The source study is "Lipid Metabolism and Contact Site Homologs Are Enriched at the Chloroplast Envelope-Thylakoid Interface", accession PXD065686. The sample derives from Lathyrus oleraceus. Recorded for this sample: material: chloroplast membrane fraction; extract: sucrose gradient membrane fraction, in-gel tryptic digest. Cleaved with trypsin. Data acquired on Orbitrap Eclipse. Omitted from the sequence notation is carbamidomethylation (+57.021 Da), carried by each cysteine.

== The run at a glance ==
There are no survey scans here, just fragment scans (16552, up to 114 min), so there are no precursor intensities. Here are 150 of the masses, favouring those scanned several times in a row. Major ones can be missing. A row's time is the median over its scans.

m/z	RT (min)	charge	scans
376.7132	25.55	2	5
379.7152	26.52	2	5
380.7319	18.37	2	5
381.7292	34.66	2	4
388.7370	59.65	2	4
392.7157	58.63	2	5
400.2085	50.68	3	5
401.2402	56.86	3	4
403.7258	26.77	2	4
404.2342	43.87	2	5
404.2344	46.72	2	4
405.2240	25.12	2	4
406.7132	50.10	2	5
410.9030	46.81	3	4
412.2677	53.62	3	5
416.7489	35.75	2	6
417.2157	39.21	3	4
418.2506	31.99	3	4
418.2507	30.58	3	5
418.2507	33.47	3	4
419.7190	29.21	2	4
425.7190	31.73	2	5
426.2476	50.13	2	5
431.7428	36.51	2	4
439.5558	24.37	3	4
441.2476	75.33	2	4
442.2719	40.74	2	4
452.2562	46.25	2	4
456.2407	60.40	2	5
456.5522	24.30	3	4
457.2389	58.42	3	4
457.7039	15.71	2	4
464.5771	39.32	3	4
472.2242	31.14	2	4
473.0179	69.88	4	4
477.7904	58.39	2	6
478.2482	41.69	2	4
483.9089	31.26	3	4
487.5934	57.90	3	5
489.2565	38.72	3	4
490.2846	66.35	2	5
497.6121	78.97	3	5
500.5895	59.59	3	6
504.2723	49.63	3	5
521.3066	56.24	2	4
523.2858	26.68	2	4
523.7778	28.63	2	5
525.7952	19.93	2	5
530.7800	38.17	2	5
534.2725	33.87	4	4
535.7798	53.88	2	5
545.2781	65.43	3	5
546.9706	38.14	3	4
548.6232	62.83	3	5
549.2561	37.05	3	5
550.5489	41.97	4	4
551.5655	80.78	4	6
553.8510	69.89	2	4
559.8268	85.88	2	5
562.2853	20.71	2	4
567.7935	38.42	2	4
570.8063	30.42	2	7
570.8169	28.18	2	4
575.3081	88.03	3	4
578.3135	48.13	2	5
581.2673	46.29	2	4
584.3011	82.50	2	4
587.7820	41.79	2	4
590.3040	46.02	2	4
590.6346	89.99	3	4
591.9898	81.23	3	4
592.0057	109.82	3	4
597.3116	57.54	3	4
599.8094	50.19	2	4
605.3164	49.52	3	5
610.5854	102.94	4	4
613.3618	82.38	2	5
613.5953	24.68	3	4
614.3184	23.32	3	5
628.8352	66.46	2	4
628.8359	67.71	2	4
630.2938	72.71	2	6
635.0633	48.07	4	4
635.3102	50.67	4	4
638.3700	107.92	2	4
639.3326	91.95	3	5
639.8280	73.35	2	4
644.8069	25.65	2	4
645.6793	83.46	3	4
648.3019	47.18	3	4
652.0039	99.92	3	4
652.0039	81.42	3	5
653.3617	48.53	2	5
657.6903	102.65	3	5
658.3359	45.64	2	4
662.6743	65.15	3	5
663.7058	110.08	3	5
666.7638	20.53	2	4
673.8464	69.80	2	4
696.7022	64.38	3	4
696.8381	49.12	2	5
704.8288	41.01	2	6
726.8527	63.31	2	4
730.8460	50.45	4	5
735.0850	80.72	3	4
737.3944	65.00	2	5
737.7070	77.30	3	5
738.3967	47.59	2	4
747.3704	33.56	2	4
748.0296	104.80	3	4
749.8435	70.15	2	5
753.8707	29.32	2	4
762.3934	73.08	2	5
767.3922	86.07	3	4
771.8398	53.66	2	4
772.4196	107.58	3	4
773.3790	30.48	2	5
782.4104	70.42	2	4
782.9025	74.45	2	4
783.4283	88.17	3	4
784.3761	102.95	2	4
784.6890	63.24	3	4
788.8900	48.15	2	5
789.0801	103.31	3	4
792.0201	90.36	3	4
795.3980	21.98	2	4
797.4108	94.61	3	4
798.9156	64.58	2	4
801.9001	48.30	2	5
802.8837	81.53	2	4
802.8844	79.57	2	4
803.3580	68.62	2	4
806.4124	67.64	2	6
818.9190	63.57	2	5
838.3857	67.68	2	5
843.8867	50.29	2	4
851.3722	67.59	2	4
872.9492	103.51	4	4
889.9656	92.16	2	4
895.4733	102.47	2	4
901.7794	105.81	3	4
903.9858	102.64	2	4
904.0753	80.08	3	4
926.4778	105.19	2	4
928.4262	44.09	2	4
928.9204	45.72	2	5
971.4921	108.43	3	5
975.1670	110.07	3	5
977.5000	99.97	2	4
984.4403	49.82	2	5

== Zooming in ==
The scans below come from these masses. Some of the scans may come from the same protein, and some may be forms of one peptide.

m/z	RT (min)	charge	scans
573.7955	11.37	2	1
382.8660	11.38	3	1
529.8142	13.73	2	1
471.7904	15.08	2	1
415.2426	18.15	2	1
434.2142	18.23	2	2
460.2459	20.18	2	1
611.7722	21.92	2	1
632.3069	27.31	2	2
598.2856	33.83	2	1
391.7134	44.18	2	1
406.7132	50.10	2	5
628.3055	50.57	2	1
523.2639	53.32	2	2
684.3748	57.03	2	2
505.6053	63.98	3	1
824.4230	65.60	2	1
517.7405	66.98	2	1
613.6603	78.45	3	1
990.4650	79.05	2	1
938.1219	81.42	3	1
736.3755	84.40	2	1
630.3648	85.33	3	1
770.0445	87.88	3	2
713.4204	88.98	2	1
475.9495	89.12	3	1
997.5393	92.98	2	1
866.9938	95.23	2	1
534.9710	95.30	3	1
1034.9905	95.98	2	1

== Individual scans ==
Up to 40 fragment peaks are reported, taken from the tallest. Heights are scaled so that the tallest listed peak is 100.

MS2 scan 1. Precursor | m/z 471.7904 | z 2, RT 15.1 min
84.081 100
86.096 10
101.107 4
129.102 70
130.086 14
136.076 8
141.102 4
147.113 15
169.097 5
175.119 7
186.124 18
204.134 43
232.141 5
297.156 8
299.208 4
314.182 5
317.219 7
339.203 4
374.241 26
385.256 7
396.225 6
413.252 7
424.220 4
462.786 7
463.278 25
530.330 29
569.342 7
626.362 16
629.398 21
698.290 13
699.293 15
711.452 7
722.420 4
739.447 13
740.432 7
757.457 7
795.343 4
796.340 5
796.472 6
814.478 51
Fragment ions: 147.113 is y1, 204.134 is y2, 317.219 is y3, 374.241 is y4, 530.330 is y6, 629.398 is y7, 757.457 is y8, 814.478 is y9, 186.124 is b2, 314.182 is b3, 413.252 is b4, 569.342 is b6, 626.362 is b7, 739.447 is b8, 796.472 is b9, 129.102 is y1-H2O, 130.086 is y1-NH3, 299.208 is y3-H2O, 740.432 is y8-NH3, 169.097 is b2-NH3, 297.156 is b3-NH3, 396.225 is b4-NH3, 722.420 is b8-NH3, 101.107 is a1, 385.256 is a4, 711.452 is a8, 462.786 is precursor-H2O++, 463.278 is precursor-NH3++, 84.081 is imm. K-NH3, 86.096 is imm. L/I
Interpretation: KGQVGVGLGK (99%)
Protein: Small ribosomal subunit protein uS5c (KIW84_072995, A0A9D4ZVY5)

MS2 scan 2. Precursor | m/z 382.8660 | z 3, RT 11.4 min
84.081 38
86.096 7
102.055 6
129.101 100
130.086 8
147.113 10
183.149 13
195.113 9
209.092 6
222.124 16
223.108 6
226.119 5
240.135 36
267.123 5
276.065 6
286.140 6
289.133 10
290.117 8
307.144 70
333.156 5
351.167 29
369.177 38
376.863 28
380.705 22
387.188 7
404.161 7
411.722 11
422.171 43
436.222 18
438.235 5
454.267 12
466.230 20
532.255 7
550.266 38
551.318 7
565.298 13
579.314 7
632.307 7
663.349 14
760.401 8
Fragment ions: 147.113 is y1, 307.144 is y2, 422.171 is y3, 550.266 is y4, 663.349 is y5, 760.401 is y6, 380.705 is y6++, 387.188 is b3, 129.101 is y1-H2O, 130.086 is y1-NH3, 289.133 is y2-H2O, 290.117 is y2-NH3, 404.161 is y3-H2O, 532.255 is y4-H2O, 267.123 is y4-NH3++, 436.222 is y7-H2O++, 240.135 is b2-H2O, 369.177 is b3-H2O, 466.230 is b4-H2O, 579.314 is b5-H2O, 411.722 is b7-H2O++, 102.055 is a1, 376.863 is precursor-H2O+++, 276.065 is int(DC), 454.267 is int(PLKD), 84.081 is imm. K-NH3, 86.096 is imm. L/I
Interpretation: EKEPLKDCK (99%)
Protein: MPBQ/MBSQ family SAM-binding methyltransferase profile domain-containing protein (KIW84_061622, A0A9D4W4Q2)

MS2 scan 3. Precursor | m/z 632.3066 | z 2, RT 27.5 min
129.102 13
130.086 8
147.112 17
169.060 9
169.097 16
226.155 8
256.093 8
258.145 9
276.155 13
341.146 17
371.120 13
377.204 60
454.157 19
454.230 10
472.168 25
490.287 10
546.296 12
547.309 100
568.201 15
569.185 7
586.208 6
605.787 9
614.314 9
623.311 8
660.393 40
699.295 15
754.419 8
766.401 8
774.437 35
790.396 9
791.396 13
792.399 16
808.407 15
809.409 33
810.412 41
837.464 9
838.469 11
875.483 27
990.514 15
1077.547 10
Fragment ions: 147.112 is y1, 276.155 is y2, 377.204 is y3, 490.287 is y4, 547.309 is y5, 660.393 is y6, 774.437 is y7, 875.483 is y8, 990.514 is y9, 1077.547 is y10, 129.102 is y1-H2O, 130.086 is y1-NH3, 258.145 is y2-H2O, 169.060 is b2-H2O, 256.093 is b3-H2O, 371.120 is b4-H2O, 472.168 is b5-H2O, 586.208 is b6-H2O, 699.295 is b7-H2O
Interpretation: EGSDTNIGITEK (99%)
Protein: Uncharacterized protein (KIW84_024643, A0A9D5B9M0)

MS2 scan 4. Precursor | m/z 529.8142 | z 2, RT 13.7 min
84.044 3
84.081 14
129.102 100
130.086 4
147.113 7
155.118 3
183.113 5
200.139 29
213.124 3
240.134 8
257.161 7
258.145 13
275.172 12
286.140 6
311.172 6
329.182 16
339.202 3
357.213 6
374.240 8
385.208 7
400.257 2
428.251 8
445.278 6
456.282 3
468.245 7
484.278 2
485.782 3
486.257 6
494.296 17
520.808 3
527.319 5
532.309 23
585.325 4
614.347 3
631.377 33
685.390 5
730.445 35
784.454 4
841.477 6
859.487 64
Fragment ions: 147.113 is y1, 275.172 is y2, 374.240 is y3, 445.278 is y4, 532.309 is y5, 631.377 is y6, 730.445 is y7, 859.487 is y8, 494.296 is y9++, 200.139 is b2, 329.182 is b3, 428.251 is b4, 527.319 is b5, 614.347 is b6, 685.390 is b7, 784.454 is b8, 129.102 is y1-H2O, 130.086 is y1-NH3, 257.161 is y2-H2O, 258.145 is y2-NH3, 357.213 is y3-NH3, 841.477 is y8-H2O, 485.782 is y9-NH3++, 183.113 is b2-NH3, 311.172 is b3-H2O, 400.257 is a4, 520.808 is precursor-H2O++, 456.282 is int(KEVV), 84.044 is imm. E-H2O, 84.081 is imm. K-NH3
Interpretation: AKEVVSAVQK (99%)
Protein: Small ribosomal subunit protein uS5c (KIW84_072995, A0A9D4ZVY5)

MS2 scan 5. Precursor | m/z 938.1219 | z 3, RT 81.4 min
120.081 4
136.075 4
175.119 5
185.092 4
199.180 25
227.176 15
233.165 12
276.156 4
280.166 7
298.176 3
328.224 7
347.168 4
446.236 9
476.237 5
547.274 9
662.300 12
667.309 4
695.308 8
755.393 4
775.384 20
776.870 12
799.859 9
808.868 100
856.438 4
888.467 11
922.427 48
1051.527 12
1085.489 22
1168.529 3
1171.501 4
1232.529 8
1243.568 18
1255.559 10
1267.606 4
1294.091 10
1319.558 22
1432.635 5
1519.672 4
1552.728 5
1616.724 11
Fragment ions: 276.156 is y2, 476.237 is y4, 547.274 is y5, 662.300 is y6, 775.384 is y7, 888.467 is y8, 1051.527 is y9, 1267.606 is y11, 227.176 is b2, 328.224 is b3, 199.180 is a2, 136.075 is imm. Y
Interpretation: LITPEGTKEITCSDSEYILDAAEEK (90%)
Protein: Ferredoxin-2 (Q7M258)
Likely co-fragmented peptide: FIPSLSM[+15.9949]YPTYDVGDR/2 at m/z 938.94, with 175.119 is y1, 347.168 is y3, 446.236 is y4, 922.427 is y8, 1085.489 is y9, 1232.529 is y10, 1319.558 is y11, 1432.635 is y12, 1519.672 is y13, 1616.724 is y14

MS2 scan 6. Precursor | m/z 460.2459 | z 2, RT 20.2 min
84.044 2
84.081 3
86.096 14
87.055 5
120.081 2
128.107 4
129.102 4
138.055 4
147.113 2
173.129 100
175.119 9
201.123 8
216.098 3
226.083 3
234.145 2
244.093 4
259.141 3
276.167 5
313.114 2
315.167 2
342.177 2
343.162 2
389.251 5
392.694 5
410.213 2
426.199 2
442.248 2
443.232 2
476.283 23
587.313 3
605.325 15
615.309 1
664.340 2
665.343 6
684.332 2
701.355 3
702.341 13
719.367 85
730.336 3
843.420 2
Fragment ions: 175.119 is y1, 276.167 is y2, 389.251 is y3, 476.283 is y4, 605.325 is y5, 719.367 is y6, 201.123 is b2, 315.167 is b3, 259.141 is y2-NH3, 587.313 is y5-H2O, 701.355 is y6-H2O, 702.341 is y6-NH3, 426.199 is b4-H2O, 173.129 is a2, 216.098 is int(NE-CO), 226.083 is int(NE-H2O), 244.093 is int(NE), 84.044 is imm. E-H2O, 86.096 is imm. L/I, 87.055 is imm. N
Interpretation: SINESLTR (99%)
Protein: ABC transporter B member 28 (KIW84_013051, A0A9D5GX69)

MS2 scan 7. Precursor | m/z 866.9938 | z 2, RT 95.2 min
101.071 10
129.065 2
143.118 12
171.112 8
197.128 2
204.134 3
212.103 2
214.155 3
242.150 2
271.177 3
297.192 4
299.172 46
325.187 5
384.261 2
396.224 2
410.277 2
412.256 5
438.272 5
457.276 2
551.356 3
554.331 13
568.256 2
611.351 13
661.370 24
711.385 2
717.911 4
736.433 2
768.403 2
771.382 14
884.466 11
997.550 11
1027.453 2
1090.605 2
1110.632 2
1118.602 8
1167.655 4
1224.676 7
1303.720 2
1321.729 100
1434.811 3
Fragment ions: 204.134 is y2, 457.276 is y5, 554.331 is y6, 611.351 is y7, 771.382 is y8, 884.466 is y9, 997.550 is y10, 1110.632 is y11, 1167.655 is y12, 1224.676 is y13, 1321.729 is y14, 661.370 is y14++, 1434.811 is y15, 717.911 is y15++, 171.112 is b2, 299.172 is b3, 412.256 is b4, 736.433 is b8, 143.118 is a2, 271.177 is a3, 384.261 is a4, 212.103 is int(PGG), 214.155 is int(LQ-CO), 242.150 is int(LQ), 325.187 is int(IPGG), 396.224 is int(QIPG), 438.272 is int(PGGIL), 551.356 is int(PGGILL), 101.071 is imm. Q
Interpretation: GLQIPGGILLCGPPGVGK (99%)
Protein: Inactive ATP-dependent zinc metalloprotease FTSHI 2 (KIW84_058165, A0A9D5APW6)

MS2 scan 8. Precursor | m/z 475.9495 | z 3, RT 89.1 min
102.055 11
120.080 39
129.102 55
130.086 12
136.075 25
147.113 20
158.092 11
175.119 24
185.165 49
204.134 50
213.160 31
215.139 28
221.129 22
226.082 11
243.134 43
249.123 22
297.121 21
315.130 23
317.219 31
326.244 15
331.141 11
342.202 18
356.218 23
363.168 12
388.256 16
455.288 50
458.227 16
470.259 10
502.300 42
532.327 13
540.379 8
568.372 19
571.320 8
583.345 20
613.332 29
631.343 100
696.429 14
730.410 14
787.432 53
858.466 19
Fragment ions: 147.113 is y1, 204.134 is y2, 317.219 is y3, 388.256 is y4, 502.300 is y5, 631.343 is y6, 730.410 is y7, 787.432 is y8, 858.466 is y9, 213.160 is b2, 326.244 is b3, 455.288 is b4, 568.372 is b5, 696.429 is b7, 129.102 is y1-H2O, 130.086 is y1-NH3, 613.332 is y6-H2O, 185.165 is a2, 540.379 is a5, 215.139 is int(LE-CO), 243.134 is int(LE), 297.121 is int(ENA-H2O), 315.130 is int(ENA), 342.202 is int(VLE), 356.218 is int(LEL), 102.055 is imm. E
Interpretation: IVLELAGVENALGK (99%)
Protein: Small ribosomal subunit protein uS5c (KIW84_072995, A0A9D4ZVY5)

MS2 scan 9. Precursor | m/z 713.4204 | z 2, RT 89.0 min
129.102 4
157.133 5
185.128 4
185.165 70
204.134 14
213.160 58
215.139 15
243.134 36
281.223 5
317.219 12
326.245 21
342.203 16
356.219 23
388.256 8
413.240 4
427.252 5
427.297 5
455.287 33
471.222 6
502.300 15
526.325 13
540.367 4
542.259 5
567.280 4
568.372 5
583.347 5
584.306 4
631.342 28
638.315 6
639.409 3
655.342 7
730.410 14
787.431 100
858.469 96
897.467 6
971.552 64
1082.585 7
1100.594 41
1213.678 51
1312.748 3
Same neutral mass as scan 8, at another charge and at about the same time. Shared peaks include that scan's y2, y3, y4, y5, y6, y7, y8 and y9.
Fragment ions: 204.134 is y2, 317.219 is y3, 388.256 is y4, 502.300 is y5, 631.342 is y6, 730.410 is y7, 787.431 is y8, 858.469 is y9, 971.552 is y10, 1100.594 is y11, 1213.678 is y12, 1312.748 is y13, 213.160 is b2, 326.245 is b3, 455.287 is b4, 568.372 is b5, 639.409 is b6, 129.102 is y1-H2O, 1082.585 is y11-H2O, 185.165 is a2, 157.133 is int(LA-CO), 185.128 is int(LA), 215.139 is int(LE-CO), 243.134 is int(LE), 342.203 is int(VLE), 356.219 is int(LEL), 427.252 is int(LELA)
Interpretation: IVLELAGVENALGK (99%)
Protein: Small ribosomal subunit protein uS5c (KIW84_072995, A0A9D4ZVY5)

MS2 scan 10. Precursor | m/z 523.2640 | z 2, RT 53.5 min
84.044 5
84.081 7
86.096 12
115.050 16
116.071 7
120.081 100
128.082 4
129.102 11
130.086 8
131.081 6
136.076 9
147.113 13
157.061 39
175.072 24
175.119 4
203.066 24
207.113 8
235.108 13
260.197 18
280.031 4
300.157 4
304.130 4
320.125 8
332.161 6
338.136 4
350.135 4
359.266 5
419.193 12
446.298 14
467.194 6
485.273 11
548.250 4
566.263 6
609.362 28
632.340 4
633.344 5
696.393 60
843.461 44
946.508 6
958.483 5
Fragment ions: 147.113 is y1, 260.197 is y2, 359.266 is y3, 446.298 is y4, 609.362 is y5, 696.393 is y6, 843.461 is y7, 958.483 is y8, 203.066 is b2, 350.135 is b3, 129.102 is y1-H2O, 130.086 is y1-NH3, 175.072 is a2, 207.113 is int(FS-CO), 235.108 is int(FS), 320.125 is int(SYS-H2O), 338.136 is int(SYS), 84.081 is imm. K-NH3, 86.096 is imm. L/I, 120.081 is imm. F, 136.076 is imm. Y
Interpretation: SDFSYSVIK (99%)
Protein: YdbS-like PH domain-containing protein (KIW84_023603, A0A9D4YDE2)

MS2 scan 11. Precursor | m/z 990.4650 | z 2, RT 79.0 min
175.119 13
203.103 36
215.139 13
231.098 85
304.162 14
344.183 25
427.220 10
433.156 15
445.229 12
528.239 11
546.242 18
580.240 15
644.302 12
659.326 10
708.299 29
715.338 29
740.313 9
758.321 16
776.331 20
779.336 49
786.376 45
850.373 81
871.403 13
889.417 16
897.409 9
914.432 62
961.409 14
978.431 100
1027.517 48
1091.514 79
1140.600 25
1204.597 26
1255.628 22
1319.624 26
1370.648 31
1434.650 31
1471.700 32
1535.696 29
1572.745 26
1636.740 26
Fragment ions: 175.119 is y1, 304.162 is y2, 580.240 is y4, 708.299 is y5, 779.336 is y6, 850.373 is y7, 978.431 is y8, 1091.514 is y9, 1204.597 is y10, 1319.624 is y11, 1434.650 is y12, 1535.696 is y13, 1636.740 is y14, 231.098 is b2, 344.183 is b3, 445.229 is b4, 776.331 is b7, 889.417 is b8, 644.302 is y5-CH4SO, 715.338 is y6-CH4SO, 786.376 is y7-CH4SO, 914.432 is y8-CH4SO, 961.409 is y8-NH3, 1027.517 is y9-CH4SO, 1140.600 is y10-CH4SO, 1255.628 is y11-CH4SO, 1370.648 is y12-CH4SO, 1471.700 is y13-CH4SO, 1572.745 is y14-CH4SO, 427.220 is b4-H2O, 758.321 is b7-H2O, 871.403 is b8-H2O, 203.103 is a2, 215.139 is int(IT), 433.156 is int(TTDD)
Interpretation: TEITTDDLLQAAQM[+15.9949]EER (99%)
Protein: Inactive ATP-dependent zinc metalloprotease FTSHI 2 (KIW84_058165, A0A9D5APW6)

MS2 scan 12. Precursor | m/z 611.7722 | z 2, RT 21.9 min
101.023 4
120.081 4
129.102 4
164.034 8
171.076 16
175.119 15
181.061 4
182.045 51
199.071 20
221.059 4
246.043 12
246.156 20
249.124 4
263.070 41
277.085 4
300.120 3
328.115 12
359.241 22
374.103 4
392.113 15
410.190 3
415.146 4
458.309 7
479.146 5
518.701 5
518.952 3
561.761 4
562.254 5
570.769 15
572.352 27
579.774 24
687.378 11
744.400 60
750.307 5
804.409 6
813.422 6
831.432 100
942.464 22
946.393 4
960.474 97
Fragment ions: 175.119 is y1, 246.156 is y2, 359.241 is y3, 458.309 is y4, 572.352 is y5, 687.378 is y6, 744.400 is y7, 831.432 is y8, 960.474 is y9, 263.070 is b2, 392.113 is b3, 479.146 is b4, 813.422 is y8-H2O, 942.464 is y9-H2O, 199.071 is b2-CH4SO, 328.115 is b3-CH4SO, 374.103 is b3-H2O, 415.146 is b4-CH4SO, 579.774 is precursor-CH4SO++, 277.085 is int(M[+15.9949]E)
Interpretation: DM[+15.9949]ESGDNVIAR (99%)
Protein: Embryo defective 1703 (KIW84_045466, A0A9D4XNW4)

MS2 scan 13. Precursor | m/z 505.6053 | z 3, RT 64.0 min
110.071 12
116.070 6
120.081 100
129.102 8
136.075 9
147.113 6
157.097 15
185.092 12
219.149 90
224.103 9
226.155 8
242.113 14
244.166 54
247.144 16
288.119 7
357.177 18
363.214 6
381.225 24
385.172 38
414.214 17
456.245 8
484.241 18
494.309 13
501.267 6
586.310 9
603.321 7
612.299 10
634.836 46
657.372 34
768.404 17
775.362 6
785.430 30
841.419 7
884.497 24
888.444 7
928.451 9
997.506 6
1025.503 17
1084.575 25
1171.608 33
Fragment ions: none
Interpretation: unknown

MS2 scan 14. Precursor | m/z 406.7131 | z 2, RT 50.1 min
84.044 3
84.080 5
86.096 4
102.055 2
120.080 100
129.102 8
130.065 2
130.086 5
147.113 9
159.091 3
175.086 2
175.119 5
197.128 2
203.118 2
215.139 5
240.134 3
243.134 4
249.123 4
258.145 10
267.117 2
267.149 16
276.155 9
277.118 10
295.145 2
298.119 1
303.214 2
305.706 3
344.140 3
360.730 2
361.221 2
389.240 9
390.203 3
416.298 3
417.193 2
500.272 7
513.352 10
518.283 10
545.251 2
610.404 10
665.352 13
Fragment ions: none
Interpretation: no confident match

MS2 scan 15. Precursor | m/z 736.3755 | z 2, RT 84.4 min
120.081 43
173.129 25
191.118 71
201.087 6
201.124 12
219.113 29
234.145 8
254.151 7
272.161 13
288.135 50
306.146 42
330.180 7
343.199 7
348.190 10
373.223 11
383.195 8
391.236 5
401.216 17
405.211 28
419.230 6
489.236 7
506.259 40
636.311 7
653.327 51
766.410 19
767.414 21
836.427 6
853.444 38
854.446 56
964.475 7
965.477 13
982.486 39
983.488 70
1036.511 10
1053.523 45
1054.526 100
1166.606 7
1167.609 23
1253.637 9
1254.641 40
Fragment ions: 234.145 is y2, 348.190 is y3, 405.211 is y4, 506.259 is y5, 653.327 is y6, 766.410 is y7, 853.444 is y8, 982.486 is y9, 1053.523 is y10, 1166.606 is y11, 1253.637 is y12, 219.113 is b2, 306.146 is b3, 419.230 is b4, 330.180 is y3-H2O, 489.236 is y5-NH3, 964.475 is y9-H2O, 288.135 is b3-H2O, 401.216 is b4-H2O, 191.118 is a2, 391.236 is a4, 173.129 is int(SL-CO), 201.087 is int(AE), 201.124 is int(SL), 254.151 is int(SLA-H2O), 272.161 is int(SLA), 120.081 is imm. F
Interpretation: AFSLAESIFTGNSK (99%)
Protein: Large ribosomal subunit protein bL32c (rpl32, D5MAN2)

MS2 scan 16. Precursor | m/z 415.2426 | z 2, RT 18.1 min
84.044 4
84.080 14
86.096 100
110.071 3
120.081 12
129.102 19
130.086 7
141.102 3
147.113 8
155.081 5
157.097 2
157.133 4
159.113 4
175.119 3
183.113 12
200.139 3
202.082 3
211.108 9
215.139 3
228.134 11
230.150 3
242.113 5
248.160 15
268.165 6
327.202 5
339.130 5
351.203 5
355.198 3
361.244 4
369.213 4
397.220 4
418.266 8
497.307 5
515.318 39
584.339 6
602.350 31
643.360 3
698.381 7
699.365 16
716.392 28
Fragment ions: 147.113 is y1, 248.160 is y2, 361.244 is y3, 418.266 is y4, 515.318 is y5, 602.350 is y6, 716.392 is y7, 228.134 is b2, 129.102 is y1-H2O, 130.086 is y1-NH3, 230.150 is y2-H2O, 497.307 is y5-H2O, 584.339 is y6-H2O, 698.381 is y7-H2O, 699.365 is y7-NH3, 211.108 is b2-NH3, 200.139 is a2, 155.081 is int(PG), 202.082 is int(NS), 215.139 is int(LT), 242.113 is int(SPG), 268.165 is int(PGL), 355.198 is int(SPGL), 369.213 is int(PGLT), 84.080 is imm. K-NH3, 86.096 is imm. L/I
Interpretation: INSPGLTK (99%)
Protein: PROP1-like PPR domain-containing protein (KIW84_074136, A0A9D4VTC2)

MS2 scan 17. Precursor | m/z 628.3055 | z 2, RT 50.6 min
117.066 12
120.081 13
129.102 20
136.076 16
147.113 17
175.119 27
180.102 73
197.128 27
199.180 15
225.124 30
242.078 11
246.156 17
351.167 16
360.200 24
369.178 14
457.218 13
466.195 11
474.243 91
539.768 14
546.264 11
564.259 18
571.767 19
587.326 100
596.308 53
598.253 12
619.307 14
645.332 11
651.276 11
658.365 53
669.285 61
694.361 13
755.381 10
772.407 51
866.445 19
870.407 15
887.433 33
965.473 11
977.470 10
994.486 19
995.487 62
Fragment ions: 175.119 is y1, 246.156 is y2, 360.200 is y3, 474.243 is y4, 587.326 is y5, 658.365 is y6, 772.407 is y7, 887.433 is y8, 225.124 is b2, 369.178 is b4, 598.253 is b6, 669.285 is b7, 457.218 is y4-NH3, 755.381 is y7-NH3, 870.407 is y8-NH3, 351.167 is b4-H2O, 466.195 is b5-H2O, 651.276 is b7-H2O, 197.128 is a2, 619.307 is precursor-H2O++
Interpretation: [-17.0265]-QLGSDNALNNAR (99%)
Protein: Small ribosomal subunit protein uS5c (KIW84_072995, A0A9D4ZVY5)

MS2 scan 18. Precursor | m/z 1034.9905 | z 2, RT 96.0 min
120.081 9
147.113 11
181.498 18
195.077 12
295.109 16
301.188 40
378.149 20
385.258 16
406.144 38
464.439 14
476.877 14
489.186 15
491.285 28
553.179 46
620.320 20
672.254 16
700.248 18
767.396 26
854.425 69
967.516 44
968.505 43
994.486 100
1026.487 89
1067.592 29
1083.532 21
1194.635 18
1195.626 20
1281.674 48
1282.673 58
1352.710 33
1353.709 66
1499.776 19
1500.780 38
Fragment ions: 147.113 is y1, 491.285 is y5, 620.320 is y6, 767.396 is y7, 854.425 is y8, 967.516 is y9, 1194.635 is y11, 1281.674 is y12, 1352.710 is y13, 1499.776 is y14, 406.144 is b3-NH3, 553.179 is b4-NH3, 700.248 is b5-NH3, 1026.487 is precursor-NH3++, 120.081 is imm. F, 1282.673 is y12 isotope
Interpretation: QM[+15.9949]FM[+15.9949]FASQVLSFESSGIK (99%)
Protein: ABC transporter B member 28 (KIW84_013051, A0A9D5GX69)

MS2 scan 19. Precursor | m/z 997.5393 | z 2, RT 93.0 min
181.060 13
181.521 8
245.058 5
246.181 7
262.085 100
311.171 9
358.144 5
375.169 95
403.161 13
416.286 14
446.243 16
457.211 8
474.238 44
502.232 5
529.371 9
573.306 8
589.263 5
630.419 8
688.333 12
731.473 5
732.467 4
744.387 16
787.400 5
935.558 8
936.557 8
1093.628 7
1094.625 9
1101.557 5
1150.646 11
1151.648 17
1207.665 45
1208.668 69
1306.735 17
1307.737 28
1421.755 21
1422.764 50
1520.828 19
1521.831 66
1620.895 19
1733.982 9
Fragment ions: 246.181 is y2, 416.286 is y4, 529.371 is y5, 630.419 is y6, 935.558 is y9, 1093.628 is y11, 1150.646 is y12, 1207.665 is y13, 1306.735 is y14, 1421.755 is y15, 1520.828 is y16, 262.085 is b2, 375.169 is b3, 474.238 is b4, 573.306 is b5, 688.333 is b6, 787.400 is b7, 245.058 is b2-NH3, 311.171 is b3-CH4SO, 358.144 is b3-NH3, 457.211 is b4-NH3, 446.243 is a4, 936.557 is y9 isotope, 1094.625 is y11 isotope
Interpretation: NM[+15.9949]LVVDVGGGTGFTTLGIVK (99%)
Protein: MPBQ/MBSQ family SAM-binding methyltransferase profile domain-containing protein (KIW84_061622, A0A9D4W4Q2)

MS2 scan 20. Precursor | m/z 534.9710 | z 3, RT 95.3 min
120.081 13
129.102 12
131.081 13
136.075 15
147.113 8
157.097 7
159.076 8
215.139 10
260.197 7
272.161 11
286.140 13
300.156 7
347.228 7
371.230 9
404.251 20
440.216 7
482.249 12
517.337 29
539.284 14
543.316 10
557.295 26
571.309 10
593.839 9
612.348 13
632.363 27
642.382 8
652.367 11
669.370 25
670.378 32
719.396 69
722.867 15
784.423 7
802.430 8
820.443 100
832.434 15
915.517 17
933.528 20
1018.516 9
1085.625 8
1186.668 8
Fragment ions: 147.113 is y1, 260.197 is y2, 347.228 is y3, 404.251 is y4, 517.337 is y5, 632.363 is y6, 719.396 is y7, 820.443 is y8, 933.528 is y9, 157.097 is b2, 286.140 is b3, 557.295 is b6, 670.378 is b7, 802.430 is y8-H2O, 915.517 is y9-H2O, 1085.625 is y11-H2O, 543.316 is y11-H2O++, 1186.668 is y12-H2O, 593.839 is y12-H2O++, 539.284 is b6-H2O, 652.367 is b7-H2O, 129.102 is a2, 642.382 is a7, 131.081 is int(TG-CO), 159.076 is int(TG), 215.139 is int(IT), 272.161 is int(ITG), 300.156 is int(GEI), 371.230 is int(LGSL)
Interpretation: VGEITGLLTSDLGSLK (99%)
Protein: ABC transporter B member 28 (KIW84_013051, A0A9D5GX69)

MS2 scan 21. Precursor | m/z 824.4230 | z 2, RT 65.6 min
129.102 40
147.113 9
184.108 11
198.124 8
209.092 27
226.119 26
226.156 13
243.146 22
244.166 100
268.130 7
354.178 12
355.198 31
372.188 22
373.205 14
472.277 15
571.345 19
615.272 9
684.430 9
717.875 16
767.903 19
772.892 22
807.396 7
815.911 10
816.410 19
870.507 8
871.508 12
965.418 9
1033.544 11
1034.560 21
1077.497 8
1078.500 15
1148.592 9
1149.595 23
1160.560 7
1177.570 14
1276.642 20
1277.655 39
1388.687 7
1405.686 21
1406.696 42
Fragment ions: 147.113 is y1, 244.166 is y2, 373.205 is y3, 472.277 is y4, 571.345 is y5, 684.430 is y6, 870.507 is y7, 1148.592 is y9, 1276.642 is y10, 1405.686 is y11, 243.146 is b2, 372.188 is b3, 615.272 is b5, 1077.497 is b8, 129.102 is y1-H2O, 226.156 is y2-H2O, 355.198 is y3-H2O, 1388.687 is y11-NH3, 226.119 is b2-NH3, 354.178 is b3-H2O, 815.911 is precursor-NH3++, 816.410 is precursor-NH3++ isotope
Interpretation: NKEQDYWLVVEPK (99%)
Protein: Uncharacterized protein (KIW84_054176, A0A9D5AHZ8)

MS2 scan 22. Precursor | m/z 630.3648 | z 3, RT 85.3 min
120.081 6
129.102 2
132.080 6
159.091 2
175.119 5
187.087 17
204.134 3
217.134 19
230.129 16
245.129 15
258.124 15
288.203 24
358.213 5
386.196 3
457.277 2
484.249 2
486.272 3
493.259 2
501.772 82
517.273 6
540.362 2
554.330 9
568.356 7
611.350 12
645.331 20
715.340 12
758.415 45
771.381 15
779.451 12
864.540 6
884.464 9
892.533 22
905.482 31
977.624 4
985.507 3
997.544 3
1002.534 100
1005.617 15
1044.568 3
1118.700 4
Against scan 7, this peptide measures about 156.10 Da heavier. The peaks in common include scan 7's y2, y5, y6, y7, y8, y9 and y10. Moved by the same mass: scan 7's b4 to 568.356 (b5 here), b8 to 892.533 (b9 here).
Fragment ions: 204.134 is y2, 457.277 is y5, 554.330 is y6, 611.350 is y7, 771.381 is y8, 386.196 is y8++, 884.464 is y9, 997.544 is y10, 568.356 is b5, 779.451 is b8, 892.533 is b9, 1005.617 is b10, 1118.700 is b11, 129.102 is y1-H2O, 540.362 is a5, 864.540 is a9, 977.624 is a10
Interpretation: RGLQIPGGILLCGPPGVGK (99%)
Protein: Inactive ATP-dependent zinc metalloprotease FTSHI 2 (KIW84_058165, A0A9D5APW6)
Likely co-fragmented peptide: AWPFLQNDLR/2 at m/z 630.33, with 175.119 is y1, 258.124 is b2, 288.203 is y2, 517.273 is y4, 645.331 is y5, 758.415 is y6, 905.482 is y7, 1002.534 is y8

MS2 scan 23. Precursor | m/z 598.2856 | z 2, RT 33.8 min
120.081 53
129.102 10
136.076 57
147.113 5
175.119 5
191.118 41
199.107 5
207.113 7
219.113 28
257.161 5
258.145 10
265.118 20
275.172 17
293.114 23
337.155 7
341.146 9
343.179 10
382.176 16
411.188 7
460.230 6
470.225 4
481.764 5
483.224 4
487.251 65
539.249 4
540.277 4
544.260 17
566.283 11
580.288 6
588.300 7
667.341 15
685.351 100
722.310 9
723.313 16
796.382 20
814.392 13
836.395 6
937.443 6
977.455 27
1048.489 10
Fragment ions: 147.113 is y1, 275.172 is y2, 487.251 is y4, 588.300 is y5, 685.351 is y6, 343.179 is y6++, 814.392 is y7, 977.455 is y8, 1048.489 is y9, 219.113 is b2, 382.176 is b3, 129.102 is y1-H2O, 257.161 is y2-H2O, 258.145 is y2-NH3, 470.225 is y4-NH3, 667.341 is y6-H2O, 796.382 is y7-H2O, 191.118 is a2, 199.107 is int(PT), 265.118 is int(YE-CO), 293.114 is int(YE), 341.146 is int(PDQ), 411.188 is int(PTPD), 539.249 is int(PTPDQ), 120.081 is imm. F, 136.076 is imm. Y
Interpretation: FAYEPTPDQK (99%)
Protein: Uncharacterized protein (KIW84_033081, A0A9D4XV02)

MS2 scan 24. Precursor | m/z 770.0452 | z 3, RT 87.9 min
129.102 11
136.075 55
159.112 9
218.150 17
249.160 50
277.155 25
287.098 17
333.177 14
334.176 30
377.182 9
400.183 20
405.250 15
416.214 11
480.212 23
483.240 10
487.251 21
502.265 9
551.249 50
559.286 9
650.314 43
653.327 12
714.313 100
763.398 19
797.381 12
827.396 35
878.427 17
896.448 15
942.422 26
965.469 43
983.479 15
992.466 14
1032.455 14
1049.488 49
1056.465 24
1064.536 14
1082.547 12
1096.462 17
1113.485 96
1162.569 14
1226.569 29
Fragment ions: 218.150 is y2, 333.177 is y3, 480.212 is y4, 551.249 is y5, 714.313 is y6, 827.396 is y7, 942.422 is y8, 1056.465 is y9, 1113.485 is y10, 1226.569 is y11, 277.155 is b2, 334.176 is b3, 653.327 is b6, 797.381 is b8, 896.448 is b9, 983.479 is b10, 1082.547 is b11, 129.102 is y1-H2O, 416.214 is y4-CH4SO, 487.251 is y5-CH4SO, 650.314 is y6-CH4SO, 763.398 is y7-CH4SO, 878.427 is y8-CH4SO, 992.466 is y9-CH4SO, 1049.488 is y10-CH4SO, 1096.462 is y10-NH3, 1162.569 is y11-CH4SO, 965.469 is b10-H2O, 1064.536 is b11-H2O, 249.160 is a2, 287.098 is int(GND), 377.182 is int(YGVG), 400.183 is int(LGND), 136.075 is imm. Y
Interpretation: IYGVGYSGVSVLGNDIYAM[+15.9949]DAK (99%)
Protein: Small ribosomal subunit protein uS5c (KIW84_072995, A0A9D4ZVY5)

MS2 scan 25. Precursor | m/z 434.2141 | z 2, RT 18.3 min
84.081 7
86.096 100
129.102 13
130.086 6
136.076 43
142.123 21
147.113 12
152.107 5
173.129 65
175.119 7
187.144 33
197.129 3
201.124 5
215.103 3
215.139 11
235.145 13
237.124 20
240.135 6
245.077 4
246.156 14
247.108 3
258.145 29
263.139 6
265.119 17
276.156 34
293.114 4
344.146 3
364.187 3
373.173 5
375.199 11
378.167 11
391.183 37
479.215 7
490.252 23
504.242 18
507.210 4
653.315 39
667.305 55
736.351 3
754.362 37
Fragment ions: 175.119 is y1, 246.156 is y2, 375.199 is y3, 504.242 is y4, 667.305 is y5, 201.124 is b2, 364.187 is b3, 173.129 is a2, 265.119 is int(YE-CO), 293.114 is int(YE), 86.096 is imm. L/I, 136.076 is imm. Y
Interpretation: SLYEEAR (99%)
Protein: Inactive ATP-dependent zinc metalloprotease FTSHI 2 (KIW84_058165, A0A9D5APW6)
Likely co-fragmented peptide: ITYVDEK/2 at m/z 434.23, with 147.113 is y1, 215.139 is b2, 276.156 is y2, 391.183 is y3, 490.252 is y4, 653.315 is y5, 754.362 is y6

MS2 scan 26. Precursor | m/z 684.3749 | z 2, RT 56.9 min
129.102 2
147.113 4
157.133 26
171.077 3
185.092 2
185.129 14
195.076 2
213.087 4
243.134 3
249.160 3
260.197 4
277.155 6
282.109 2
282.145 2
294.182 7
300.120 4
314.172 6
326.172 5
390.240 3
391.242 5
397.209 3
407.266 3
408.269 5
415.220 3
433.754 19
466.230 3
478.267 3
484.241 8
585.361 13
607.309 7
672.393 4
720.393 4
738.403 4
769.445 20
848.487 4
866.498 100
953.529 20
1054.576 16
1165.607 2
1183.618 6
Fragment ions: 147.113 is y1, 260.197 is y2, 585.361 is y5, 672.393 is y6, 769.445 is y7, 866.498 is y8, 433.754 is y8++, 953.529 is y9, 1054.576 is y10, 1183.618 is y11, 185.129 is b2, 314.172 is b3, 415.220 is b4, 129.102 is y1-H2O, 848.487 is y8-H2O, 1165.607 is y11-H2O, 397.209 is b4-H2O, 484.241 is b5-H2O, 157.133 is a2, 185.092 is int(SP), 243.134 is int(LE), 282.145 is int(SPP), 326.172 is int(PVE), 478.267 is int(PPSPV), 607.309 is int(PPSPVE)
Interpretation: ALETSPPSPVELK (99%)
Protein: Uncharacterized protein (KIW84_030090, A0A9D5AYX4)

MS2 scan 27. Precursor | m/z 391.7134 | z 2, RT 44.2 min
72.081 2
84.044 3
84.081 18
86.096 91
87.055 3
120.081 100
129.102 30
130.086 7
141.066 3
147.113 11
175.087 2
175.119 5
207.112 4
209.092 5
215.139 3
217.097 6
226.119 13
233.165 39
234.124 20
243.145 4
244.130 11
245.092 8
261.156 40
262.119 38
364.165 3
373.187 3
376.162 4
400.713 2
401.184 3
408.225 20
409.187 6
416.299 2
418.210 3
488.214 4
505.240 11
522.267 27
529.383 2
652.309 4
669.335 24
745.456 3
Fragment ions: 147.113 is y1, 261.156 is y2, 408.225 is y3, 522.267 is b5, 129.102 is y1-H2O, 130.086 is y1-NH3, 243.145 is y2-H2O, 244.130 is y2-NH3, 72.081 is imm. V, 84.081 is imm. K-NH3, 87.055 is imm. N, 120.081 is imm. F
Interpretation: AVFGFNK (90%)
Protein: Major facilitator superfamily (MFS) profile domain-containing protein (KIW84_064824, A0A9D4WCP6)

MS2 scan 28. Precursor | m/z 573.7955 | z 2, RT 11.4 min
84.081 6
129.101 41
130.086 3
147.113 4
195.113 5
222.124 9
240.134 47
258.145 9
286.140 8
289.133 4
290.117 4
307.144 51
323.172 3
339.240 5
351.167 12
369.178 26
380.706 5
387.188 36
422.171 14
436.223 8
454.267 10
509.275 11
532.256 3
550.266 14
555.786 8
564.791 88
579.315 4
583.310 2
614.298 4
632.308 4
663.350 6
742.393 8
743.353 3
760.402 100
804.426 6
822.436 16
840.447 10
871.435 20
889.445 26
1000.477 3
The same neutral mass as scan 2, in a different charge state and at about the same time. Shared peaks include scan 2's b3, y1, y2, y3, y4, y5, y6 and y6++.
Fragment ions: 147.113 is y1, 307.144 is y2, 422.171 is y3, 550.266 is y4, 663.350 is y5, 760.402 is y6, 380.706 is y6++, 889.445 is y7, 509.275 is y8++, 258.145 is b2, 387.188 is b3, 840.447 is b7, 1000.477 is b8, 129.101 is y1-H2O, 130.086 is y1-NH3, 289.133 is y2-H2O, 290.117 is y2-NH3, 532.256 is y4-H2O, 323.172 is y5-H2O++, 742.393 is y6-H2O, 871.435 is y7-H2O, 436.223 is y7-H2O++, 240.134 is b2-H2O, 369.178 is b3-H2O, 579.315 is b5-H2O, 822.436 is b7-H2O, 564.791 is precursor-H2O++, 339.240 is int(PLK), 454.267 is int(PLKD), 614.298 is int(PLKDC), 84.081 is imm. K-NH3
Interpretation: EKEPLKDCK (99%)
Protein: MPBQ/MBSQ family SAM-binding methyltransferase profile domain-containing protein (KIW84_061622, A0A9D4W4Q2)

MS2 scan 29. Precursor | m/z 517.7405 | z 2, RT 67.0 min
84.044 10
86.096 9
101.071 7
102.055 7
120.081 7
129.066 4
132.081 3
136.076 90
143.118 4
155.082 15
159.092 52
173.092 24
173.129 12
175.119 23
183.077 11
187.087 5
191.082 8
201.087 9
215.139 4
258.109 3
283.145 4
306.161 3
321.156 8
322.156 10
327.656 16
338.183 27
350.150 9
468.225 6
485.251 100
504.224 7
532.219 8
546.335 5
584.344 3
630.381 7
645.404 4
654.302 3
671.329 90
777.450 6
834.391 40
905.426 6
Fragment ions: 175.119 is y1, 338.183 is y2, 485.251 is y3, 671.329 is y4, 834.391 is y5, 905.426 is y6, 201.087 is b2, 321.156 is y2-NH3, 468.225 is y3-NH3, 654.302 is y4-NH3, 327.656 is y4-NH3++, 183.077 is b2-H2O, 532.219 is b4-H2O, 102.055 is a1, 173.092 is a2, 322.156 is int(YW-CO), 350.150 is int(YW), 84.044 is imm. E-H2O, 120.081 is imm. F, 136.076 is imm. Y, 159.092 is imm. W
Interpretation: EAYWFYR (99%)
Protein: MPBQ/MBSQ family SAM-binding methyltransferase profile domain-containing protein (KIW84_061622, A0A9D4W4Q2)

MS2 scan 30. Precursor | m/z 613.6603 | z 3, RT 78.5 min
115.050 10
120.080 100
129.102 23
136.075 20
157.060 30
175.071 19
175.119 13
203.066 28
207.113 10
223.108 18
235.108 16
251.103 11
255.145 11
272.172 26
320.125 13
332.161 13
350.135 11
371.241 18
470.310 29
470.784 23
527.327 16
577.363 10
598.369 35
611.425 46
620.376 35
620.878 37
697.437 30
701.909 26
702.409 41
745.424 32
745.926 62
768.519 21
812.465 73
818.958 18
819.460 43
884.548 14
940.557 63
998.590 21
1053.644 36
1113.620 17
Compared with scan 10, this peptide measures about 793.45 Da heavier. Recurring here: scan 10's b2 and b3. Shifted by that mass: scan 10's y1 to 940.557 (y8 here), y2 to 1053.644 (y9 here).
Fragment ions: 175.119 is y1, 272.172 is y2, 371.241 is y3, 470.310 is y4, 598.369 is y5, 697.437 is y6, 812.465 is y7, 940.557 is y8, 470.784 is y8++, 1053.644 is y9, 527.327 is y9++, 620.376 is y11++, 701.909 is y12++, 745.424 is y13++, 818.958 is y14++, 203.066 is b2, 350.135 is b3, 255.145 is y2-NH3, 175.071 is a2, 207.113 is int(FS-CO), 223.108 is int(SY-CO), 235.108 is int(FS), 251.103 is int(SY), 120.080 is imm. F, 136.075 is imm. Y, 620.878 is y11++ isotope, 702.409 is y12++ isotope
Interpretation: SDFSYSVIKDVQVVPR (99%)
Protein: YdbS-like PH domain-containing protein (KIW84_023603, A0A9D4YDE2)

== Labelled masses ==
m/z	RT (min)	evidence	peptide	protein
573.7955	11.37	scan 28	EKEPLKDCK	MPBQ/MBSQ family SAM-binding methyltransferase profile domain-containing protein (A0A9D4W4Q2)
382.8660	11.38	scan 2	EKEPLKDCK	MPBQ/MBSQ family SAM-binding methyltransferase profile domain-containing protein (A0A9D4W4Q2)
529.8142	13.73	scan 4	AKEVVSAVQK	Small ribosomal subunit protein uS5c (A0A9D4ZVY5)
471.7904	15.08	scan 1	KGQVGVGLGK	Small ribosomal subunit protein uS5c (A0A9D4ZVY5)
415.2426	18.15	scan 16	INSPGLTK	PROP1-like PPR domain-containing protein (A0A9D4VTC2)
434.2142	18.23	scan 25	SLYEEAR	Inactive ATP-dependent zinc metalloprotease FTSHI 2 (A0A9D5APW6)
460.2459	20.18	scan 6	SINESLTR	ABC transporter B member 28 (A0A9D5GX69)
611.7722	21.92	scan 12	DM[+15.9949]ESGDNVIAR	Embryo defective 1703 (A0A9D4XNW4)
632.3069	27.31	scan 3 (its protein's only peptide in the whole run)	EGSDTNIGITEK	Uncharacterized protein (A0A9D5B9M0) (rests on one peptide)
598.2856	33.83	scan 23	FAYEPTPDQK	Uncharacterized protein (A0A9D4XV02)
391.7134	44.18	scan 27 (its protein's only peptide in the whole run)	AVFGFNK	Major facilitator superfamily (MFS) profile domain-containing protein (A0A9D4WCP6) (rests on one peptide)
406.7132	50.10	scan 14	unlabelled	-
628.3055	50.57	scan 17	[-17.0265]-QLGSDNALNNAR	Small ribosomal subunit protein uS5c (A0A9D4ZVY5)
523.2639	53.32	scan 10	SDFSYSVIK	YdbS-like PH domain-containing protein (A0A9D4YDE2)
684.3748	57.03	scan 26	ALETSPPSPVELK	Uncharacterized protein (A0A9D5AYX4)
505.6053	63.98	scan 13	unlabelled	-
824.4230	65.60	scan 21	NKEQDYWLVVEPK	Uncharacterized protein (A0A9D5AHZ8)
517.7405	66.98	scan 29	EAYWFYR	MPBQ/MBSQ family SAM-binding methyltransferase profile domain-containing protein (A0A9D4W4Q2)
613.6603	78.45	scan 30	SDFSYSVIKDVQVVPR	YdbS-like PH domain-containing protein (A0A9D4YDE2)
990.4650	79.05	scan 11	TEITTDDLLQAAQM[+15.9949]EER	Inactive ATP-dependent zinc metalloprotease FTSHI 2 (A0A9D5APW6)
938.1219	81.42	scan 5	LITPEGTKEITCSDSEYILDAAEEK	Ferredoxin-2 (Q7M258)
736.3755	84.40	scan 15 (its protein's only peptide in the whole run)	AFSLAESIFTGNSK	rpl32 (rests on one peptide)
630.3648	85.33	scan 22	RGLQIPGGILLCGPPGVGK	Inactive ATP-dependent zinc metalloprotease FTSHI 2 (A0A9D5APW6)
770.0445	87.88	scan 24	IYGVGYSGVSVLGNDIYAM[+15.9949]DAK	Small ribosomal subunit protein uS5c (A0A9D4ZVY5)
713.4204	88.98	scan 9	IVLELAGVENALGK	Small ribosomal subunit protein uS5c (A0A9D4ZVY5)
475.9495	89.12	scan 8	IVLELAGVENALGK	Small ribosomal subunit protein uS5c (A0A9D4ZVY5)
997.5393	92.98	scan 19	NM[+15.9949]LVVDVGGGTGFTTLGIVK	MPBQ/MBSQ family SAM-binding methyltransferase profile domain-containing protein (A0A9D4W4Q2)
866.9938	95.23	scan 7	GLQIPGGILLCGPPGVGK	Inactive ATP-dependent zinc metalloprotease FTSHI 2 (A0A9D5APW6)
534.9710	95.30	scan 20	VGEITGLLTSDLGSLK	ABC transporter B member 28 (A0A9D5GX69)
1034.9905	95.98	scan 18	QM[+15.9949]FM[+15.9949]FASQVLSFESSGIK	ABC transporter B member 28 (A0A9D5GX69)

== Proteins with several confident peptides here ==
- Scans 1, 4, 8, 9, 17 and 24: 5 peptides of Small ribosomal subunit protein uS5c (KIW84_072995, A0A9D4ZVY5). These scans cover residues 116-137, 190-209 and 261-286 of its 314 residues.
- Scans 2, 19, 28 and 29: 3 peptides of MPBQ/MBSQ family SAM-binding methyltransferase profile domain-containing protein (KIW84_061622, A0A9D4W4Q2). These scans cover residues 82-88, 121-140 and 162-170 of its 347 residues.
- Scans 6, 18 and 20: 3 peptides of ABC transporter B member 28 (KIW84_013051, A0A9D5GX69). These scans cover residues 204-219, 311-328 and 334-341 of its 716 residues.
- Scans 7, 11, 22 and 25: 4 peptides of Inactive ATP-dependent zinc metalloprotease FTSHI 2 (KIW84_058165, A0A9D5APW6). These scans cover residues 453-471, 508-514 and 651-667 of its 888 residues.
- Scans 10 and 30: 2 peptides of YdbS-like PH domain-containing protein (KIW84_023603, A0A9D4YDE2). These scans cover residues 136-151 of its 205 residues.